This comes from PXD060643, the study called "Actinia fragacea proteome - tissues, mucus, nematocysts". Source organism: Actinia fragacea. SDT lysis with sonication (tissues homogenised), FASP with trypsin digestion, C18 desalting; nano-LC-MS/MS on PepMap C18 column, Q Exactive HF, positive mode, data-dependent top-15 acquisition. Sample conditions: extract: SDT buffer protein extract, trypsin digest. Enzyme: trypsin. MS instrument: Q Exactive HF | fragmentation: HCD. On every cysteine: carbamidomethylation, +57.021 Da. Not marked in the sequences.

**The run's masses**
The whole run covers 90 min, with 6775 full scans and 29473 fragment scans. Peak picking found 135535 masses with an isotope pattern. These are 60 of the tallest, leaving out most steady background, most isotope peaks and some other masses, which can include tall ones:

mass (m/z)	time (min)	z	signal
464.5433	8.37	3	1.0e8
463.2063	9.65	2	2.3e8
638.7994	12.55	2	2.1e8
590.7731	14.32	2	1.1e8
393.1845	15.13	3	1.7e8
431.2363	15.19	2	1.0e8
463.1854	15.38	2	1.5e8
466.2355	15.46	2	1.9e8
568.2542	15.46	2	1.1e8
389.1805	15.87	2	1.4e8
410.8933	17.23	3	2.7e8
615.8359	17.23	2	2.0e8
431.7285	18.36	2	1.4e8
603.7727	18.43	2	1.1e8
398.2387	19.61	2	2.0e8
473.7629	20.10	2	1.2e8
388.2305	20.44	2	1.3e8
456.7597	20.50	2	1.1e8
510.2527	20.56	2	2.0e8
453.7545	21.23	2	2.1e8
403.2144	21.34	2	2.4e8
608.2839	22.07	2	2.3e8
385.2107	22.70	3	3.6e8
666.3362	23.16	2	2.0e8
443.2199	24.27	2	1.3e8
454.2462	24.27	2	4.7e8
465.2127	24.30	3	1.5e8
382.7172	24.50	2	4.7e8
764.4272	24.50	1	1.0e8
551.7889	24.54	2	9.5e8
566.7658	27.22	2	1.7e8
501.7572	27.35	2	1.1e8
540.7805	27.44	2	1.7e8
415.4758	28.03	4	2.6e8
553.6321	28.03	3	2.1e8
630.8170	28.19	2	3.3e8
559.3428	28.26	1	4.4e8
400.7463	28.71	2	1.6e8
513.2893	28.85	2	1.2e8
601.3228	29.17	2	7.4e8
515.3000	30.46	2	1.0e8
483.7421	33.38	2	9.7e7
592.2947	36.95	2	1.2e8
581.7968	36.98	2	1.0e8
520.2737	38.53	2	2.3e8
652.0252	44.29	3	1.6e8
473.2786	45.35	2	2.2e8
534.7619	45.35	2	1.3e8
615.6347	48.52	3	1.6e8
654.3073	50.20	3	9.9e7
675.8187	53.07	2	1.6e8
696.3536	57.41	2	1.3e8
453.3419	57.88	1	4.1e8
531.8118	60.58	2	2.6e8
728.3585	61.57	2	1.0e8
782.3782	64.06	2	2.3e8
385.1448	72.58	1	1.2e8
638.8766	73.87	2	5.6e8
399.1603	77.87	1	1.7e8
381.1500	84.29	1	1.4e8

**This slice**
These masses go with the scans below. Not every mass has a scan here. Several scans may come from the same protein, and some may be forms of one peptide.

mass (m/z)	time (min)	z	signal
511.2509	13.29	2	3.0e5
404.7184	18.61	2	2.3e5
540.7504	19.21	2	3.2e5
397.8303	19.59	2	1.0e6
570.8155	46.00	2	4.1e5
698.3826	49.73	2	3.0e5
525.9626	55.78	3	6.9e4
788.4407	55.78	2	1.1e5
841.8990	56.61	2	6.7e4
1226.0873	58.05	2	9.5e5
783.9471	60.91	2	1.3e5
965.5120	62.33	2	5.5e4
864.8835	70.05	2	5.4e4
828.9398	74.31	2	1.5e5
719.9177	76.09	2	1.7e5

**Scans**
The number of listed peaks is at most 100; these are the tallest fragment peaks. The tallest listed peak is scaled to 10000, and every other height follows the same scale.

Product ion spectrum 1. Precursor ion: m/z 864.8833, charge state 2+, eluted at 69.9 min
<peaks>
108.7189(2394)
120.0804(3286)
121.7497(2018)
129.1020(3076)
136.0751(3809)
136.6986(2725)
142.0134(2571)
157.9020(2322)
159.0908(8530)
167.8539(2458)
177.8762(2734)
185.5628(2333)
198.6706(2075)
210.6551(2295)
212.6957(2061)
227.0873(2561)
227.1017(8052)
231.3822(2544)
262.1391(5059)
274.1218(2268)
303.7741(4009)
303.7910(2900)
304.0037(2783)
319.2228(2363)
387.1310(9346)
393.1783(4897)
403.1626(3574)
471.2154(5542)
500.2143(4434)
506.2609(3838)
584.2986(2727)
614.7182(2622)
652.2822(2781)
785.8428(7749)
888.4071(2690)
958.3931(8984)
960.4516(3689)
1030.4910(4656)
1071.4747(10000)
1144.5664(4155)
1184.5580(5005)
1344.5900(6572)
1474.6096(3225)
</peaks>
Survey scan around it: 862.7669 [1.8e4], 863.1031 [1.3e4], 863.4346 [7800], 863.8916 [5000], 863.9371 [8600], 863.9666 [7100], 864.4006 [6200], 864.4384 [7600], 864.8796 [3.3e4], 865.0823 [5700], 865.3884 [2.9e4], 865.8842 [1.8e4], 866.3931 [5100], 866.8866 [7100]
ID: ASPECILCEYIMDK
Confidence: 99%
Fragment matches:
  1071.47 y8+
  387.13 int. PEC
  958.39 y7+
  785.84 y12++
  1344.59 y10+
  262.14 y2+
  1184.56 y9+
  393.18 y3+
  500.21 int. PECI
  506.26 y4+
  136.08 imm(Y)
  403.16 int. ECI
  129.10 y1-H2O+

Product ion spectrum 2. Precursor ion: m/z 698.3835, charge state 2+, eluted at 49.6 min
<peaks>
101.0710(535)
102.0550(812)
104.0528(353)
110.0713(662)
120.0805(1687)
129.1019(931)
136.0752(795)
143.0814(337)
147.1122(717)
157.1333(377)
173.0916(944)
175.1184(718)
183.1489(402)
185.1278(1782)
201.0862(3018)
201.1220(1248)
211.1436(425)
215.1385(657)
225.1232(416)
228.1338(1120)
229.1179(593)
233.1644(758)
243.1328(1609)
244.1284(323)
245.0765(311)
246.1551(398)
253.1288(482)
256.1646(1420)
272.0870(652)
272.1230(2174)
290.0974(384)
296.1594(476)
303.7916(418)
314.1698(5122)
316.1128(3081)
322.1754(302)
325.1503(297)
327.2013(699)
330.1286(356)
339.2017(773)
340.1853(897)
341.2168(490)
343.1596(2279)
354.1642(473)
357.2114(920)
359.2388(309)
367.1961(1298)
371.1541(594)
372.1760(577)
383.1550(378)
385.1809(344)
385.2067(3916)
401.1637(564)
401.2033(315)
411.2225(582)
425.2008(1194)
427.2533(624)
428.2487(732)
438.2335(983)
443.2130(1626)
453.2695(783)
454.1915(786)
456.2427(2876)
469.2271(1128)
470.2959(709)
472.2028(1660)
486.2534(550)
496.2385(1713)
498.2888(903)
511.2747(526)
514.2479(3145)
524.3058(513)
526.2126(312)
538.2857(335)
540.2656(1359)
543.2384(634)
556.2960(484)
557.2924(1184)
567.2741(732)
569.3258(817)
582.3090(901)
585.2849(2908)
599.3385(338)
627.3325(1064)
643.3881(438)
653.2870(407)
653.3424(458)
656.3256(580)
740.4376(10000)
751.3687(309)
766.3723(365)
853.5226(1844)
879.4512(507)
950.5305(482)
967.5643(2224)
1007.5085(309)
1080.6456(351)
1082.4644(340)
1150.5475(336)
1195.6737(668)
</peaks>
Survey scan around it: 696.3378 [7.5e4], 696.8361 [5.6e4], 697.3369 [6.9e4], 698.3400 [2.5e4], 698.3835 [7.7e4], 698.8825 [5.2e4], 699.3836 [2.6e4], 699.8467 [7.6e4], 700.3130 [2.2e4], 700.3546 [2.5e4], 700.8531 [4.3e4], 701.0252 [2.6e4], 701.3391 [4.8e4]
ID: AEDLNLPNAVIAR
Confidence: 99%
Fragment matches:
  740.44 y7+
  316.11 b3+
  201.09 b2+
  456.24 int. DLNL
  343.16 int. DLN
  967.56 y9+
  853.52 y8+
  472.20 int. EDLN
  173.09 a2+
  102.06 imm(E)
  175.12 y1+
  1195.67 y11+
  543.24 b5+
  656.33 b6+
  341.22 int. LNL
  950.53 y9-NH3+
  643.39 y6+
  246.16 y2+
  1080.65 y10+
  526.21 b5-NH3+
  359.24 y3+

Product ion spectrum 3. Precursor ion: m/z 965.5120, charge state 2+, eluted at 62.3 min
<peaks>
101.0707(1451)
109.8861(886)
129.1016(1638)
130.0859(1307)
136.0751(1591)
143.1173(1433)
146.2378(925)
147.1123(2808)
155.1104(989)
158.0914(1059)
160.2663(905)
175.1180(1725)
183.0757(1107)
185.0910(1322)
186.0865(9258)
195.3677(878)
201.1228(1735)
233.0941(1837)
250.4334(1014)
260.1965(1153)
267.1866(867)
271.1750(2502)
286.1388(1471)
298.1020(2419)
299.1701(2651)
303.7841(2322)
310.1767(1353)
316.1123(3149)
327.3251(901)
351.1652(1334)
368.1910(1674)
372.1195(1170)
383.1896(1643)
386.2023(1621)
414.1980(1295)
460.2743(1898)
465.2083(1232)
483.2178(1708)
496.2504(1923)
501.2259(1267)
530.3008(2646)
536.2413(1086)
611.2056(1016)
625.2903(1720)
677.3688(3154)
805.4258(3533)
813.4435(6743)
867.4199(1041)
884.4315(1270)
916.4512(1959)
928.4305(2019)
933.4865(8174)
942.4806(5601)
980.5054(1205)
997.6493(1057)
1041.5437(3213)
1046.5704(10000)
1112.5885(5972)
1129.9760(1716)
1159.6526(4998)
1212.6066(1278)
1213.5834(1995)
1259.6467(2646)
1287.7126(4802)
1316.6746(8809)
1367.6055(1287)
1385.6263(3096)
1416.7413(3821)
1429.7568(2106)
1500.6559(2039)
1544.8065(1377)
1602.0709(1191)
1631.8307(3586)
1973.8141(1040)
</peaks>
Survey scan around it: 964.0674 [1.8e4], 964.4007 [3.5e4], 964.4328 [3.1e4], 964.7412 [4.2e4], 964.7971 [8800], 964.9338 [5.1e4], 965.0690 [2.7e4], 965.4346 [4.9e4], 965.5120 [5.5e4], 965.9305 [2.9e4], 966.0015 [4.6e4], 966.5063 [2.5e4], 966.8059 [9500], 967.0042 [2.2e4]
ID: GQLSQEQIIQQFNQLR
Confidence: 99%
Fragment matches:
  1046.57 y8+
  186.09 b2+
  933.49 y7+
  1159.65 y9+
  1287.71 y10+
  1416.74 y11+
  1631.83 y13+
  805.43 y6+
  677.37 y5+
  299.17 b3+
  530.30 y4+
  271.18 a3+
  916.45 y7-NH3+
  496.25 b5-H2O+
  201.12 int. LS
  175.12 y1+
  625.29 b6-H2O+
  368.19 b4-H2O+
  386.20 b4+
  101.07 imm(Q)
  1544.81 y12+
  884.43 b8+
  980.51 b9-NH3+
  158.09 a2+
  867.42 b8-NH3+

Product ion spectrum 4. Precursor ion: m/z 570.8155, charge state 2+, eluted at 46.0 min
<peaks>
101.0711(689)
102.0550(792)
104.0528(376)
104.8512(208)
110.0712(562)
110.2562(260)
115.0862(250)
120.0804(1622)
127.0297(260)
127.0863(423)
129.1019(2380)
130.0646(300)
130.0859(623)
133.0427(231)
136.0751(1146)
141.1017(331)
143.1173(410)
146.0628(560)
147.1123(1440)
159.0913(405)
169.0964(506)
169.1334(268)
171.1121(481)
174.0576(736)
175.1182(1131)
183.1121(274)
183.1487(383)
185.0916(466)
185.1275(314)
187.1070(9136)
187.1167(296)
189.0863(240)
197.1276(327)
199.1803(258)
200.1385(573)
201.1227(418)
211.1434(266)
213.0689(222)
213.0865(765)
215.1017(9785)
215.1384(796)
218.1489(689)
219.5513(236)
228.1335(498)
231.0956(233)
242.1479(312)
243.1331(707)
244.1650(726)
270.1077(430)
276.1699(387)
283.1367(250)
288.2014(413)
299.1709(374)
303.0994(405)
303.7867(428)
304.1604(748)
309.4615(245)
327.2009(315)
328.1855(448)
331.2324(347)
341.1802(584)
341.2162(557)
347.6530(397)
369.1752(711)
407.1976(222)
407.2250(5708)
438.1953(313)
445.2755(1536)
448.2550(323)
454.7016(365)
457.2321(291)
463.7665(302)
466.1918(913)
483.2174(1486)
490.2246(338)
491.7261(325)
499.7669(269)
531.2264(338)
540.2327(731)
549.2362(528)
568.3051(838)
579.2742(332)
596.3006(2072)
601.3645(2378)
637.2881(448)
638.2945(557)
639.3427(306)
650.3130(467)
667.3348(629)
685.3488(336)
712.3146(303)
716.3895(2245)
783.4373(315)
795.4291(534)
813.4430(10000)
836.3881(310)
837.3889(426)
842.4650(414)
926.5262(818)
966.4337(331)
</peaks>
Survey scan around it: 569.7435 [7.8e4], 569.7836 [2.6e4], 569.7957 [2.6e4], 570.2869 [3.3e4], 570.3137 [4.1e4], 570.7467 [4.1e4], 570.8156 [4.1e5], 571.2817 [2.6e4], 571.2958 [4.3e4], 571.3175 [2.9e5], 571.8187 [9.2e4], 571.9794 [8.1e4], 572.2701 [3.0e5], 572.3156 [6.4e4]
ID: DVLPDGVNIAK
Confidence: 99%
Fragment matches:
  813.44 y8+
  215.10 b2+
  187.11 a2+
  407.23 y8++
  129.10 y1-H2O+
  601.36 y6+
  716.39 y7+
  596.30 int. PDGVNI
  445.28 y4+
  483.22 int. PDGVN
  147.11 y1+
  926.53 y9+
  213.09 int. PD
  369.18 int. PDGV
  218.15 y2+
  130.09 y1-NH3+
  200.14 y2-H2O+
  795.43 y8-H2O+
  228.13 int. NI
  185.09 int. PD-CO
  328.19 b3+
  270.11 int. PDG
  201.12 y2-NH3+
  183.15 int. LP-CO
  299.17 int. NIA
  331.23 y3+
  579.27 b6-H2O+
  327.20 int. VNI
  185.13 int. IA
  463.77 y9++
  211.14 int. LP

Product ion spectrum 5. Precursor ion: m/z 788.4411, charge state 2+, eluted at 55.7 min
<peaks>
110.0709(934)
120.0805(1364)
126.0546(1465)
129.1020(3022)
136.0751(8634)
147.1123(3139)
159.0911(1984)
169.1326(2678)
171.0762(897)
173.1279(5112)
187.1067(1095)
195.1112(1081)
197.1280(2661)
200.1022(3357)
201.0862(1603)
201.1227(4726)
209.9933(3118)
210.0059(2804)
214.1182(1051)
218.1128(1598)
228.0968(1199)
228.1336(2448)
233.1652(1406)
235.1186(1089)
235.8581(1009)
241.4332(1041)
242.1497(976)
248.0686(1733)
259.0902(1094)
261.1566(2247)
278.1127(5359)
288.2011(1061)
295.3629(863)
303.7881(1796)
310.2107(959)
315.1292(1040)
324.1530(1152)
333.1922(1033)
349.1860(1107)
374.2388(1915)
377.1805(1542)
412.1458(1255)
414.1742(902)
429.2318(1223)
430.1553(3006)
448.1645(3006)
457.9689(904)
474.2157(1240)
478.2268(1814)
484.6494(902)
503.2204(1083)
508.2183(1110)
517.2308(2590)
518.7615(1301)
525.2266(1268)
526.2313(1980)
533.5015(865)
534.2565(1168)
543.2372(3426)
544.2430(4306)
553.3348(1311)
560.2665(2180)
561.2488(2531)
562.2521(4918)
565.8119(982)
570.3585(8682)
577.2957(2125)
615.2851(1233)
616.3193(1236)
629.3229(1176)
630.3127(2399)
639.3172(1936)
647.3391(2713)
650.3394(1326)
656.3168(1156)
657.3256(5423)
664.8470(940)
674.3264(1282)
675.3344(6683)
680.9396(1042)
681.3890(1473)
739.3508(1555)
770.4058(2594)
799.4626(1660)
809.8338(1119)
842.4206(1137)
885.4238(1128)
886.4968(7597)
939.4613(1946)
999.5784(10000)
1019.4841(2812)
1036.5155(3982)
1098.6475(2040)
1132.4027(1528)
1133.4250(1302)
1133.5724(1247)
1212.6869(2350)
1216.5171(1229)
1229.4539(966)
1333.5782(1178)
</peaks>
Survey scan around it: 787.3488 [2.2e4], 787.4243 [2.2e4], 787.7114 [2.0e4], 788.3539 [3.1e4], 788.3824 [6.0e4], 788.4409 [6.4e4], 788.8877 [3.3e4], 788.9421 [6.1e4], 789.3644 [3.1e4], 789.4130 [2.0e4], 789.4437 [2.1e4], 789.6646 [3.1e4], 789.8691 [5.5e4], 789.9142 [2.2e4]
ID: SLYNVLSTQPVLNK
Confidence: 99%
Fragment matches:
  999.58 y9+
  570.36 y5+
  136.08 imm(Y)
  886.50 y8+
  173.13 a2+
  201.12 b2+
  147.11 y1+
  129.10 y1-H2O+
  1212.69 y11+
  261.16 y2+
  560.27 b5-NH3+
  577.30 b5+
  1098.65 y10+
  374.24 y3+
  478.23 b4+
  799.46 y7+
  377.18 int. YNV
  681.39 y6-NH3+
  553.33 y5-NH3+
  310.21 int. PVL

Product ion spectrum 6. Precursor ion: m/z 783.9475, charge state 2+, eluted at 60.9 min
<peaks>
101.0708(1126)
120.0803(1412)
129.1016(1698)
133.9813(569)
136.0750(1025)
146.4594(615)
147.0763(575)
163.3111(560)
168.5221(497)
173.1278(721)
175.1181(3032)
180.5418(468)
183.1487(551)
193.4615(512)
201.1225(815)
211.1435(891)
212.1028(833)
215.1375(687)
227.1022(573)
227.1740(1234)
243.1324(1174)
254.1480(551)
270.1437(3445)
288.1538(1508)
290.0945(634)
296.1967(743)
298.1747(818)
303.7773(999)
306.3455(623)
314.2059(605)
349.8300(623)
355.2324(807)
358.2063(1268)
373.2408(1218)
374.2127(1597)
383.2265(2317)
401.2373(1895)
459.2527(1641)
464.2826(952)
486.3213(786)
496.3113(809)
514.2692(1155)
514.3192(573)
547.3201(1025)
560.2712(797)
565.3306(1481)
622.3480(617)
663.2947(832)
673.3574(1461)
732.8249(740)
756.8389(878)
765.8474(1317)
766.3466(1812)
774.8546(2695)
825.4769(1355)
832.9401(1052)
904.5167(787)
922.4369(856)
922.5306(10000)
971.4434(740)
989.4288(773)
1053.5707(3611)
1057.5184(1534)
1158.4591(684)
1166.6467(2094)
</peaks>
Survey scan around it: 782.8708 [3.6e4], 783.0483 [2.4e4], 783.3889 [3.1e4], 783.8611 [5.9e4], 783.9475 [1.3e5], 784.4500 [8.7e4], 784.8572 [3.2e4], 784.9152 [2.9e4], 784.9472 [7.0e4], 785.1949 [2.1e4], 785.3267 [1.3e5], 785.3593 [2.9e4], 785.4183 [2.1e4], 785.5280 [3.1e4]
ID: LSSLLMPGPVLTPNK
Confidence: 99%
Fragment matches:
  922.53 y9+
  1053.57 y10+
  270.14 b3-H2O+
  383.23 b4-H2O+
  1166.65 y11+
  401.24 b4+
  129.10 y1-H2O+
  459.25 y4+
  288.15 b3+
  565.33 int. PGPVLT
  825.48 y8+
  358.21 y3+
  373.24 a4+
  464.28 int. PGPVL
  201.12 b2+
  496.31 b5-H2O+
  904.52 y9-H2O+
  296.20 int. SLL-H2O
  173.13 a2+
  622.35 int. PVLTPN
  314.21 int. SLL
  514.32 b5+
  254.15 int. GPV

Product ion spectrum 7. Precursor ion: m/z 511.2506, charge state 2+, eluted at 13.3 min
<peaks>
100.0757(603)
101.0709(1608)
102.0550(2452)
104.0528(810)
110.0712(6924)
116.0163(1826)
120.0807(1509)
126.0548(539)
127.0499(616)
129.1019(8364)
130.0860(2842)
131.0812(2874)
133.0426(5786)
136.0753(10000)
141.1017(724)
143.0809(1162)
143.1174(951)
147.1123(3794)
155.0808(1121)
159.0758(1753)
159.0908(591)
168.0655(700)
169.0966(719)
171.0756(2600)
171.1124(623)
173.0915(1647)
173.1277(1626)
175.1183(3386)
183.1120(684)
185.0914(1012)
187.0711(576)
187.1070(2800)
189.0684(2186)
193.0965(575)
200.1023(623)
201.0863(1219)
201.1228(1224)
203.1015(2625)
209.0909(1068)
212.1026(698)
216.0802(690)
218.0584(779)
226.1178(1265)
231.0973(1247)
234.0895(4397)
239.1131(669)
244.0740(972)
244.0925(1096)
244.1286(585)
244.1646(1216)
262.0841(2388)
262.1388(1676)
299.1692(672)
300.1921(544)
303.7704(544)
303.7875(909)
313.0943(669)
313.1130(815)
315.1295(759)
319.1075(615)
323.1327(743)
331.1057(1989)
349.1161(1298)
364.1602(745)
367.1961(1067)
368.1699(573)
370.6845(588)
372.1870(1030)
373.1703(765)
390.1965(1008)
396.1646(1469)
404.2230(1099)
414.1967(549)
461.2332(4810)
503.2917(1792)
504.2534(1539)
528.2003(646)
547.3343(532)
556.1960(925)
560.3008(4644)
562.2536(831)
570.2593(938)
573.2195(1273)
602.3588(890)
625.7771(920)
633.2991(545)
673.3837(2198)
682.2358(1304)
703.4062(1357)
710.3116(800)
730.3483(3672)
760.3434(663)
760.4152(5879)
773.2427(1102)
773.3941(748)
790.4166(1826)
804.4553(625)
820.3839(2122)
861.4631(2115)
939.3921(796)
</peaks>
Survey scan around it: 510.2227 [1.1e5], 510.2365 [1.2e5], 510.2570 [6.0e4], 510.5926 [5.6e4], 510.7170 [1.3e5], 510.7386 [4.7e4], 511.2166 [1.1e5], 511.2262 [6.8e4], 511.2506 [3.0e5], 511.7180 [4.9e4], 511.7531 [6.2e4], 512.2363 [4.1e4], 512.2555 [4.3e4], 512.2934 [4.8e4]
ID: CTSIVAQDK
Confidence: 99%
Fragment matches:
  129.10 y1-H2O+
  760.42 y7+
  133.04 a1+
  461.23 y4+
  560.30 y5+
  234.09 a2+
  147.11 y1+
  130.09 y1-NH3+
  262.08 b2+
  673.38 y6+
  861.46 y8+
  331.11 b3-H2O+
  262.14 y2+
  101.07 imm(Q)
  349.12 b3+
  372.19 y3-H2O+
  390.20 y3+
  244.07 b2-H2O+
  373.17 y3-NH3+
  315.13 int. AQD
  299.17 int. VAQ
  244.13 y2-H2O+
  414.20 int. VAQD
  300.19 int. SIV

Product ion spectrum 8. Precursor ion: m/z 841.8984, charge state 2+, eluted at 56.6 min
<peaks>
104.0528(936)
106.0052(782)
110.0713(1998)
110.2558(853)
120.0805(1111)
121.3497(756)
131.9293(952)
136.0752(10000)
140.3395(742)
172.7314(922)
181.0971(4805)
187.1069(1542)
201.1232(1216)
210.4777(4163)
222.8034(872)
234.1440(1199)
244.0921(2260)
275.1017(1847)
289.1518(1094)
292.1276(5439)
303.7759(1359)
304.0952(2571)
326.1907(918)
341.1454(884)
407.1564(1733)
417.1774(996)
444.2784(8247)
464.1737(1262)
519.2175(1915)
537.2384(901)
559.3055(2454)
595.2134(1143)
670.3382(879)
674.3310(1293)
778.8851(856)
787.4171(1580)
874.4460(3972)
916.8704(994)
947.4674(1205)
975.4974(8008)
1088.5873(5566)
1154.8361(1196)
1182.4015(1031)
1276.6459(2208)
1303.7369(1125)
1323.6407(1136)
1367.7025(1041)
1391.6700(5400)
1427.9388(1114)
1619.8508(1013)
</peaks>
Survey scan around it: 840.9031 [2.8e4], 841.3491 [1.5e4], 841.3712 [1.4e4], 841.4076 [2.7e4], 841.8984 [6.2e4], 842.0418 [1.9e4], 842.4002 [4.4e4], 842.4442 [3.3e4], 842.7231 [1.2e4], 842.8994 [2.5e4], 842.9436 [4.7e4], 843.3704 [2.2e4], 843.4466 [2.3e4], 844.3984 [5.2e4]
ID: YQDGMITSLDDPLSK
Confidence: 99%
Fragment matches:
  136.08 imm(Y)
  444.28 y4+
  975.50 y9+
  1088.59 y10+
  292.13 b2+
  1391.67 y13+
  874.45 y8+
  304.10 int. DGM
  559.31 y5+
  244.09 int. QD
  1276.65 y12+
  275.10 b2-NH3+
  407.16 b3+
  787.42 y7+
  674.33 y6+
  464.17 b4+
  201.12 int. SL
  234.14 y2+
  595.21 b5+
  417.18 int. DGMI
  104.05 imm(M)

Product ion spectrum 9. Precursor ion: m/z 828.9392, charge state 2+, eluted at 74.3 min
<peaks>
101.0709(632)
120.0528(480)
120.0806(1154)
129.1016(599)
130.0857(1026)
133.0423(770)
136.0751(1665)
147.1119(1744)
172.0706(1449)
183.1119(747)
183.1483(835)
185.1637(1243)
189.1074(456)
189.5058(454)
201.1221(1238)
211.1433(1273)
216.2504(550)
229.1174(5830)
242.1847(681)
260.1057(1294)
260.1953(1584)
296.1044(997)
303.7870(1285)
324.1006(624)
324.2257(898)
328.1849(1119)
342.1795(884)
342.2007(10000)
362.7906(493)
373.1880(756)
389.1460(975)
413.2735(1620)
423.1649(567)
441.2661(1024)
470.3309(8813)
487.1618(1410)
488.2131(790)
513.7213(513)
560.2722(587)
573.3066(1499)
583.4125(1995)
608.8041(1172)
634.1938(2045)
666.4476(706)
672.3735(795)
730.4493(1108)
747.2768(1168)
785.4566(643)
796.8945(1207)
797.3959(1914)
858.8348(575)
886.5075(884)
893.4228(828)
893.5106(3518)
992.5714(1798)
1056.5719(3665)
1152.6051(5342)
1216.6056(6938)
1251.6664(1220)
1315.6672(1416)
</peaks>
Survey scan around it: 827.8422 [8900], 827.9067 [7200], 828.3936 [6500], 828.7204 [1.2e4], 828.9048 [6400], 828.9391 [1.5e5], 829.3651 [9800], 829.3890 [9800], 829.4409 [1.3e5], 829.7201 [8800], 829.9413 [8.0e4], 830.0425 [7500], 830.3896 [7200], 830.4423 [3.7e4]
ID: LDLVCYYM[Oxidation]LPIIK
Confidence: 99%
Fragment matches:
  342.20 b3+
  470.33 y4+
  1216.61 y9+
  229.12 b2+
  1152.61 y9-CH4SO+
  1056.57 y8+
  893.51 y7+
  634.19 int. CYYM[Oxidation]
  583.41 y5+
  992.57 y8-CH4SO+
  147.11 y1+
  136.08 imm(Y)
  413.27 a4+
  260.20 y2+
  1315.67 y10+
  487.16 int. CYY
  260.11 int. VC
  211.14 int. LP
  201.12 a2+
  1251.67 y10-CH4SO+
  608.80 y9++
  328.18 int. DLV
  730.45 y6+
  130.09 y1-NH3+
  441.27 b4+
  296.10 int. CY-CO
  324.23 int. LPI
  183.15 int. LP-CO
  488.21 int. DLVC
  133.04 imm(C(cam))
  373.19 int. LVC
  666.45 y6-CH4SO+
  242.18 y2-H2O+
  324.10 int. CY
  129.10 y1-H2O+
  423.16 int. VCY

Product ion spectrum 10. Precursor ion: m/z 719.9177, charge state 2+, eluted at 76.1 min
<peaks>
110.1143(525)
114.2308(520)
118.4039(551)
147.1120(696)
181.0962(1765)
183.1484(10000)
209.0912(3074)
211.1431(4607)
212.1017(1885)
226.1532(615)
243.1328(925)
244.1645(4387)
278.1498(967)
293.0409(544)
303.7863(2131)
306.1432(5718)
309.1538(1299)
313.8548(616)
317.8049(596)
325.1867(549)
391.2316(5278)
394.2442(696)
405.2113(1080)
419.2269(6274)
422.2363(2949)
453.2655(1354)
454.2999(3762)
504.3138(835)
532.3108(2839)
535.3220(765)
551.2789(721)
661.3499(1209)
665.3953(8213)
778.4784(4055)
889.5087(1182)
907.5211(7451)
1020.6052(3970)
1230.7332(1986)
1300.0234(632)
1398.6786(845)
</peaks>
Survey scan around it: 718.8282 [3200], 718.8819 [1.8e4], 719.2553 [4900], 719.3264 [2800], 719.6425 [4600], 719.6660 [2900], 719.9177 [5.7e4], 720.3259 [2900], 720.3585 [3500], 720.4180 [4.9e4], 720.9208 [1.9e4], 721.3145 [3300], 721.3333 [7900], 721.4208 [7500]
ID: [Gln->pyro-Glu]-QPPLLELPNPLPK
Confidence: 99%
Fragment matches:
  183.15 int. PL-CO
  665.40 y6+
  907.52 y8+
  419.23 b4+
  306.14 b3+
  391.23 a4+
  211.14 int. PL
  244.16 y2+
  778.48 y7+
  1020.61 y9+
  454.30 y4+
  209.09 b2+
  422.24 int. LPNP
  532.31 b5+
  1230.73 y11+
  212.10 int. PN
  181.10 a2+
  453.27 int. PLLE
  309.15 int. PNP
  661.35 b6+
  889.51 y8-H2O+
  278.15 a3+
  243.13 int. LE
  504.31 a5+
  147.11 y1+
  226.15 y2-H2O+
  325.19 int. LPN

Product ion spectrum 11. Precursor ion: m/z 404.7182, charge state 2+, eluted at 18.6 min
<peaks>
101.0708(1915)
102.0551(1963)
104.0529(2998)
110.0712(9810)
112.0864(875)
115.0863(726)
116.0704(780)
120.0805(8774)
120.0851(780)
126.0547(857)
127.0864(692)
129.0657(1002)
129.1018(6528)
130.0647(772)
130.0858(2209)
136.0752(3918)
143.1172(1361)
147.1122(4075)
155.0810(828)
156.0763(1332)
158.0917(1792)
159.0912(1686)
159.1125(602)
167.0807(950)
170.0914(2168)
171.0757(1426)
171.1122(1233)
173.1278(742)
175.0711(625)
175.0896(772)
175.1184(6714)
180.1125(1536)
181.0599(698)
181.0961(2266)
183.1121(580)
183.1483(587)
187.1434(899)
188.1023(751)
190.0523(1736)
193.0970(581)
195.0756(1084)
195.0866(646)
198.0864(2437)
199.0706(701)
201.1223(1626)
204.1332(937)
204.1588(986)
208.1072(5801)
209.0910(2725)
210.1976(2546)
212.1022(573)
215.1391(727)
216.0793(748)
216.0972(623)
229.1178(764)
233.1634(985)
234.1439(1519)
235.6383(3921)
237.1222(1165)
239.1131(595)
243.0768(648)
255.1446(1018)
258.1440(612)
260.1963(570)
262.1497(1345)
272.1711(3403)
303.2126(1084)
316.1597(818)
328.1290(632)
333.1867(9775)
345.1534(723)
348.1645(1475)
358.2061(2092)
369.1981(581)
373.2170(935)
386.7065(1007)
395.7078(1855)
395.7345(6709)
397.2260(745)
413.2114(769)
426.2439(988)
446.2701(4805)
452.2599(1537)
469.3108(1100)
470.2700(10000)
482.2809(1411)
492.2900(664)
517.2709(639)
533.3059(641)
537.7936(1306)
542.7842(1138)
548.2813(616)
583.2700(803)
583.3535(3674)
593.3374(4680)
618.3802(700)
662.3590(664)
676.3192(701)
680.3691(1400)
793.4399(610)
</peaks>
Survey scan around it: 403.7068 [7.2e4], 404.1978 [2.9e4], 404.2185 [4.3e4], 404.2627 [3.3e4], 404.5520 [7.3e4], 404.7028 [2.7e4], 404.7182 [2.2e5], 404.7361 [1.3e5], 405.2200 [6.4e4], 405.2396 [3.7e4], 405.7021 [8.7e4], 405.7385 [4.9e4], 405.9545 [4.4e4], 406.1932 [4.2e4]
ID: QSFIASR
Confidence: 98%
Fragment matches:
  333.19 y3+
  120.08 imm(F)
  175.12 y1+
  446.27 y4+
  593.34 y5+
  198.09 b2-H2O+
  101.07 a1+
  395.71 prec-H2O++
  158.09 y1-NH3+
  680.37 y6+
  262.15 y2+
  112.09 imm(R-NH3)
  316.16 y3-NH3+
  188.10 a2+
  345.15 b3-H2O+
  199.07 b2-NH3+
  662.36 y6-H2O+
  216.10 b2+

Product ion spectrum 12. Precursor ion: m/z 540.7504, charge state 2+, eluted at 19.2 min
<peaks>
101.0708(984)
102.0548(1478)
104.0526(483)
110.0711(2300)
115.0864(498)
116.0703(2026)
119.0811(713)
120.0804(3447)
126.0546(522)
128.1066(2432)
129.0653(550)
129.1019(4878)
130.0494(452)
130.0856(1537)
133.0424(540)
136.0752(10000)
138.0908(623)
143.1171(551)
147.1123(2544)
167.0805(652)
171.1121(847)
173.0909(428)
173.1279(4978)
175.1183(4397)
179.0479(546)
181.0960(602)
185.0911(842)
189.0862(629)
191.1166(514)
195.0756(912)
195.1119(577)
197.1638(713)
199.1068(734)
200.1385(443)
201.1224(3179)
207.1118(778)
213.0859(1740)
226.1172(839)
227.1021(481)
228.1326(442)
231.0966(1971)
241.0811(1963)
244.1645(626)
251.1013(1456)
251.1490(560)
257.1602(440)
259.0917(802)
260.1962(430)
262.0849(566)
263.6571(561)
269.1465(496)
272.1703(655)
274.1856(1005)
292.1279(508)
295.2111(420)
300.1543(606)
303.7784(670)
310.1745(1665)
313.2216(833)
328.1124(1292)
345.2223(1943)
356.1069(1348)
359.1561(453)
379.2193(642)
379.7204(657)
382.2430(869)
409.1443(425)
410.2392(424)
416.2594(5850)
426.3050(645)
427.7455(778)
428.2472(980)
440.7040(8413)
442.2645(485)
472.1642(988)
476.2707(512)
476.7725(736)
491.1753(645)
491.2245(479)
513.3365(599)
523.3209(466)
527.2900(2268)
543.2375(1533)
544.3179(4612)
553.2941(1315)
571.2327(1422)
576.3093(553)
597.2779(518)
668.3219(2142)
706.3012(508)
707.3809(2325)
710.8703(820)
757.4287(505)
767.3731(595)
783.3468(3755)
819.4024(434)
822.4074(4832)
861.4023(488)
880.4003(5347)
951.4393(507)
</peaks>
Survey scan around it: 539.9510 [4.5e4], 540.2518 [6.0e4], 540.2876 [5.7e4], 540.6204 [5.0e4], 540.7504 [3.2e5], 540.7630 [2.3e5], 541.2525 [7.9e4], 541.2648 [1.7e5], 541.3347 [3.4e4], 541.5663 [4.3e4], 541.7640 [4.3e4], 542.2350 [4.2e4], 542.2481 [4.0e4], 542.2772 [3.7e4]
ID: EEDYQAAVR
Confidence: 99%
Fragment matches:
  136.08 imm(Y)
  416.26 y4+
  822.41 y7+
  544.32 y5+
  175.12 y1+
  707.38 y6+
  527.29 y5-NH3+
  231.10 a2+
  241.08 b2-H2O+
  345.22 y3+
  102.05 a1+
  356.11 b3-H2O+
  274.19 y2+
  101.07 imm(Q)
  259.09 b2+
  257.16 y2-NH3+

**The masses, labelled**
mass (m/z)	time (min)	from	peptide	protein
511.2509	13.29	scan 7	CTSIVAQDK	Acid ceramidase (A0A6P8H9A2)
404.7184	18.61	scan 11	QSFIASR	RING finger protein unkempt homolog (A0A6P8IL98)
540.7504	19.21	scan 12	EEDYQAAVR	RING finger protein unkempt homolog (A0A6P8IL98)
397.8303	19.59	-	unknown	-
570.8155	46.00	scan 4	DVLPDGVNIAK	DNA polymerase epsilon subunit 3 (A0A6P8IX46)
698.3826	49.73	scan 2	AEDLNLPNAVIAR	DNA polymerase epsilon subunit 3 (A0A6P8IX46)
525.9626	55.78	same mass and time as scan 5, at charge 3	SLYNVLSTQPVLNK	Acid ceramidase (A0A6P8H9A2)
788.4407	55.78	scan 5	SLYNVLSTQPVLNK	Acid ceramidase (A0A6P8H9A2)
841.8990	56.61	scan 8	YQDGMITSLDDPLSK	Beta-lactamase-like 1 (A0A6P8HVZ4)
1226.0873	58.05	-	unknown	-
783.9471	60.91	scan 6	LSSLLMPGPVLTPNK	Prosaposin-like (A0A6P8IZZ5)
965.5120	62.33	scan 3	GQLSQEQIIQQFNQLR	Prefoldin subunit 2-like (A0A6P8HEP8)
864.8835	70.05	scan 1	ASPECILCEYIMDK	Prosaposin-like (A0A6P8IZZ5)
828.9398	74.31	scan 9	LDLVCYYM[Oxidation]LPIIK	Prosaposin-like (A0A6P8IZZ5)
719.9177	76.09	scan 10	[Gln->pyro-Glu]-QPPLLELPNPLPK	Beta-lactamase-like 1 (A0A6P8HVZ4)

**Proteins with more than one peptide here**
- Scans 1, 6 and 9: 3 peptides of Prosaposin-like (LOC116306814, A0A6P8IZZ5, Actinia tenebrosa). These scans cover residues 32-46, 56-69 and 285-297 of its 352 residues.
- Scans 2 and 4: 2 peptides of DNA polymerase epsilon subunit 3 (LOC116304953, A0A6P8IX46, Actinia tenebrosa). These scans cover residues 5-17 and 21-31 of its 146 residues.
- Scans 5 and 7: 2 peptides of Acid ceramidase (LOC116286612, A0A6P8H9A2, Actinia tenebrosa). These scans cover residues 137-145 and 347-360 of its 389 residues.
- Scans 8 and 10: 2 peptides of Beta-lactamase-like 1 (LOC116296668, A0A6P8HVZ4, Actinia tenebrosa). These scans cover residues 66-78 and 155-169 of its 583 residues.
- Scans 11 and 12: 2 peptides of RING finger protein unkempt homolog (LOC116302430, A0A6P8IL98, Actinia tenebrosa). These scans cover residues 386-394 and 416-422 of its 759 residues.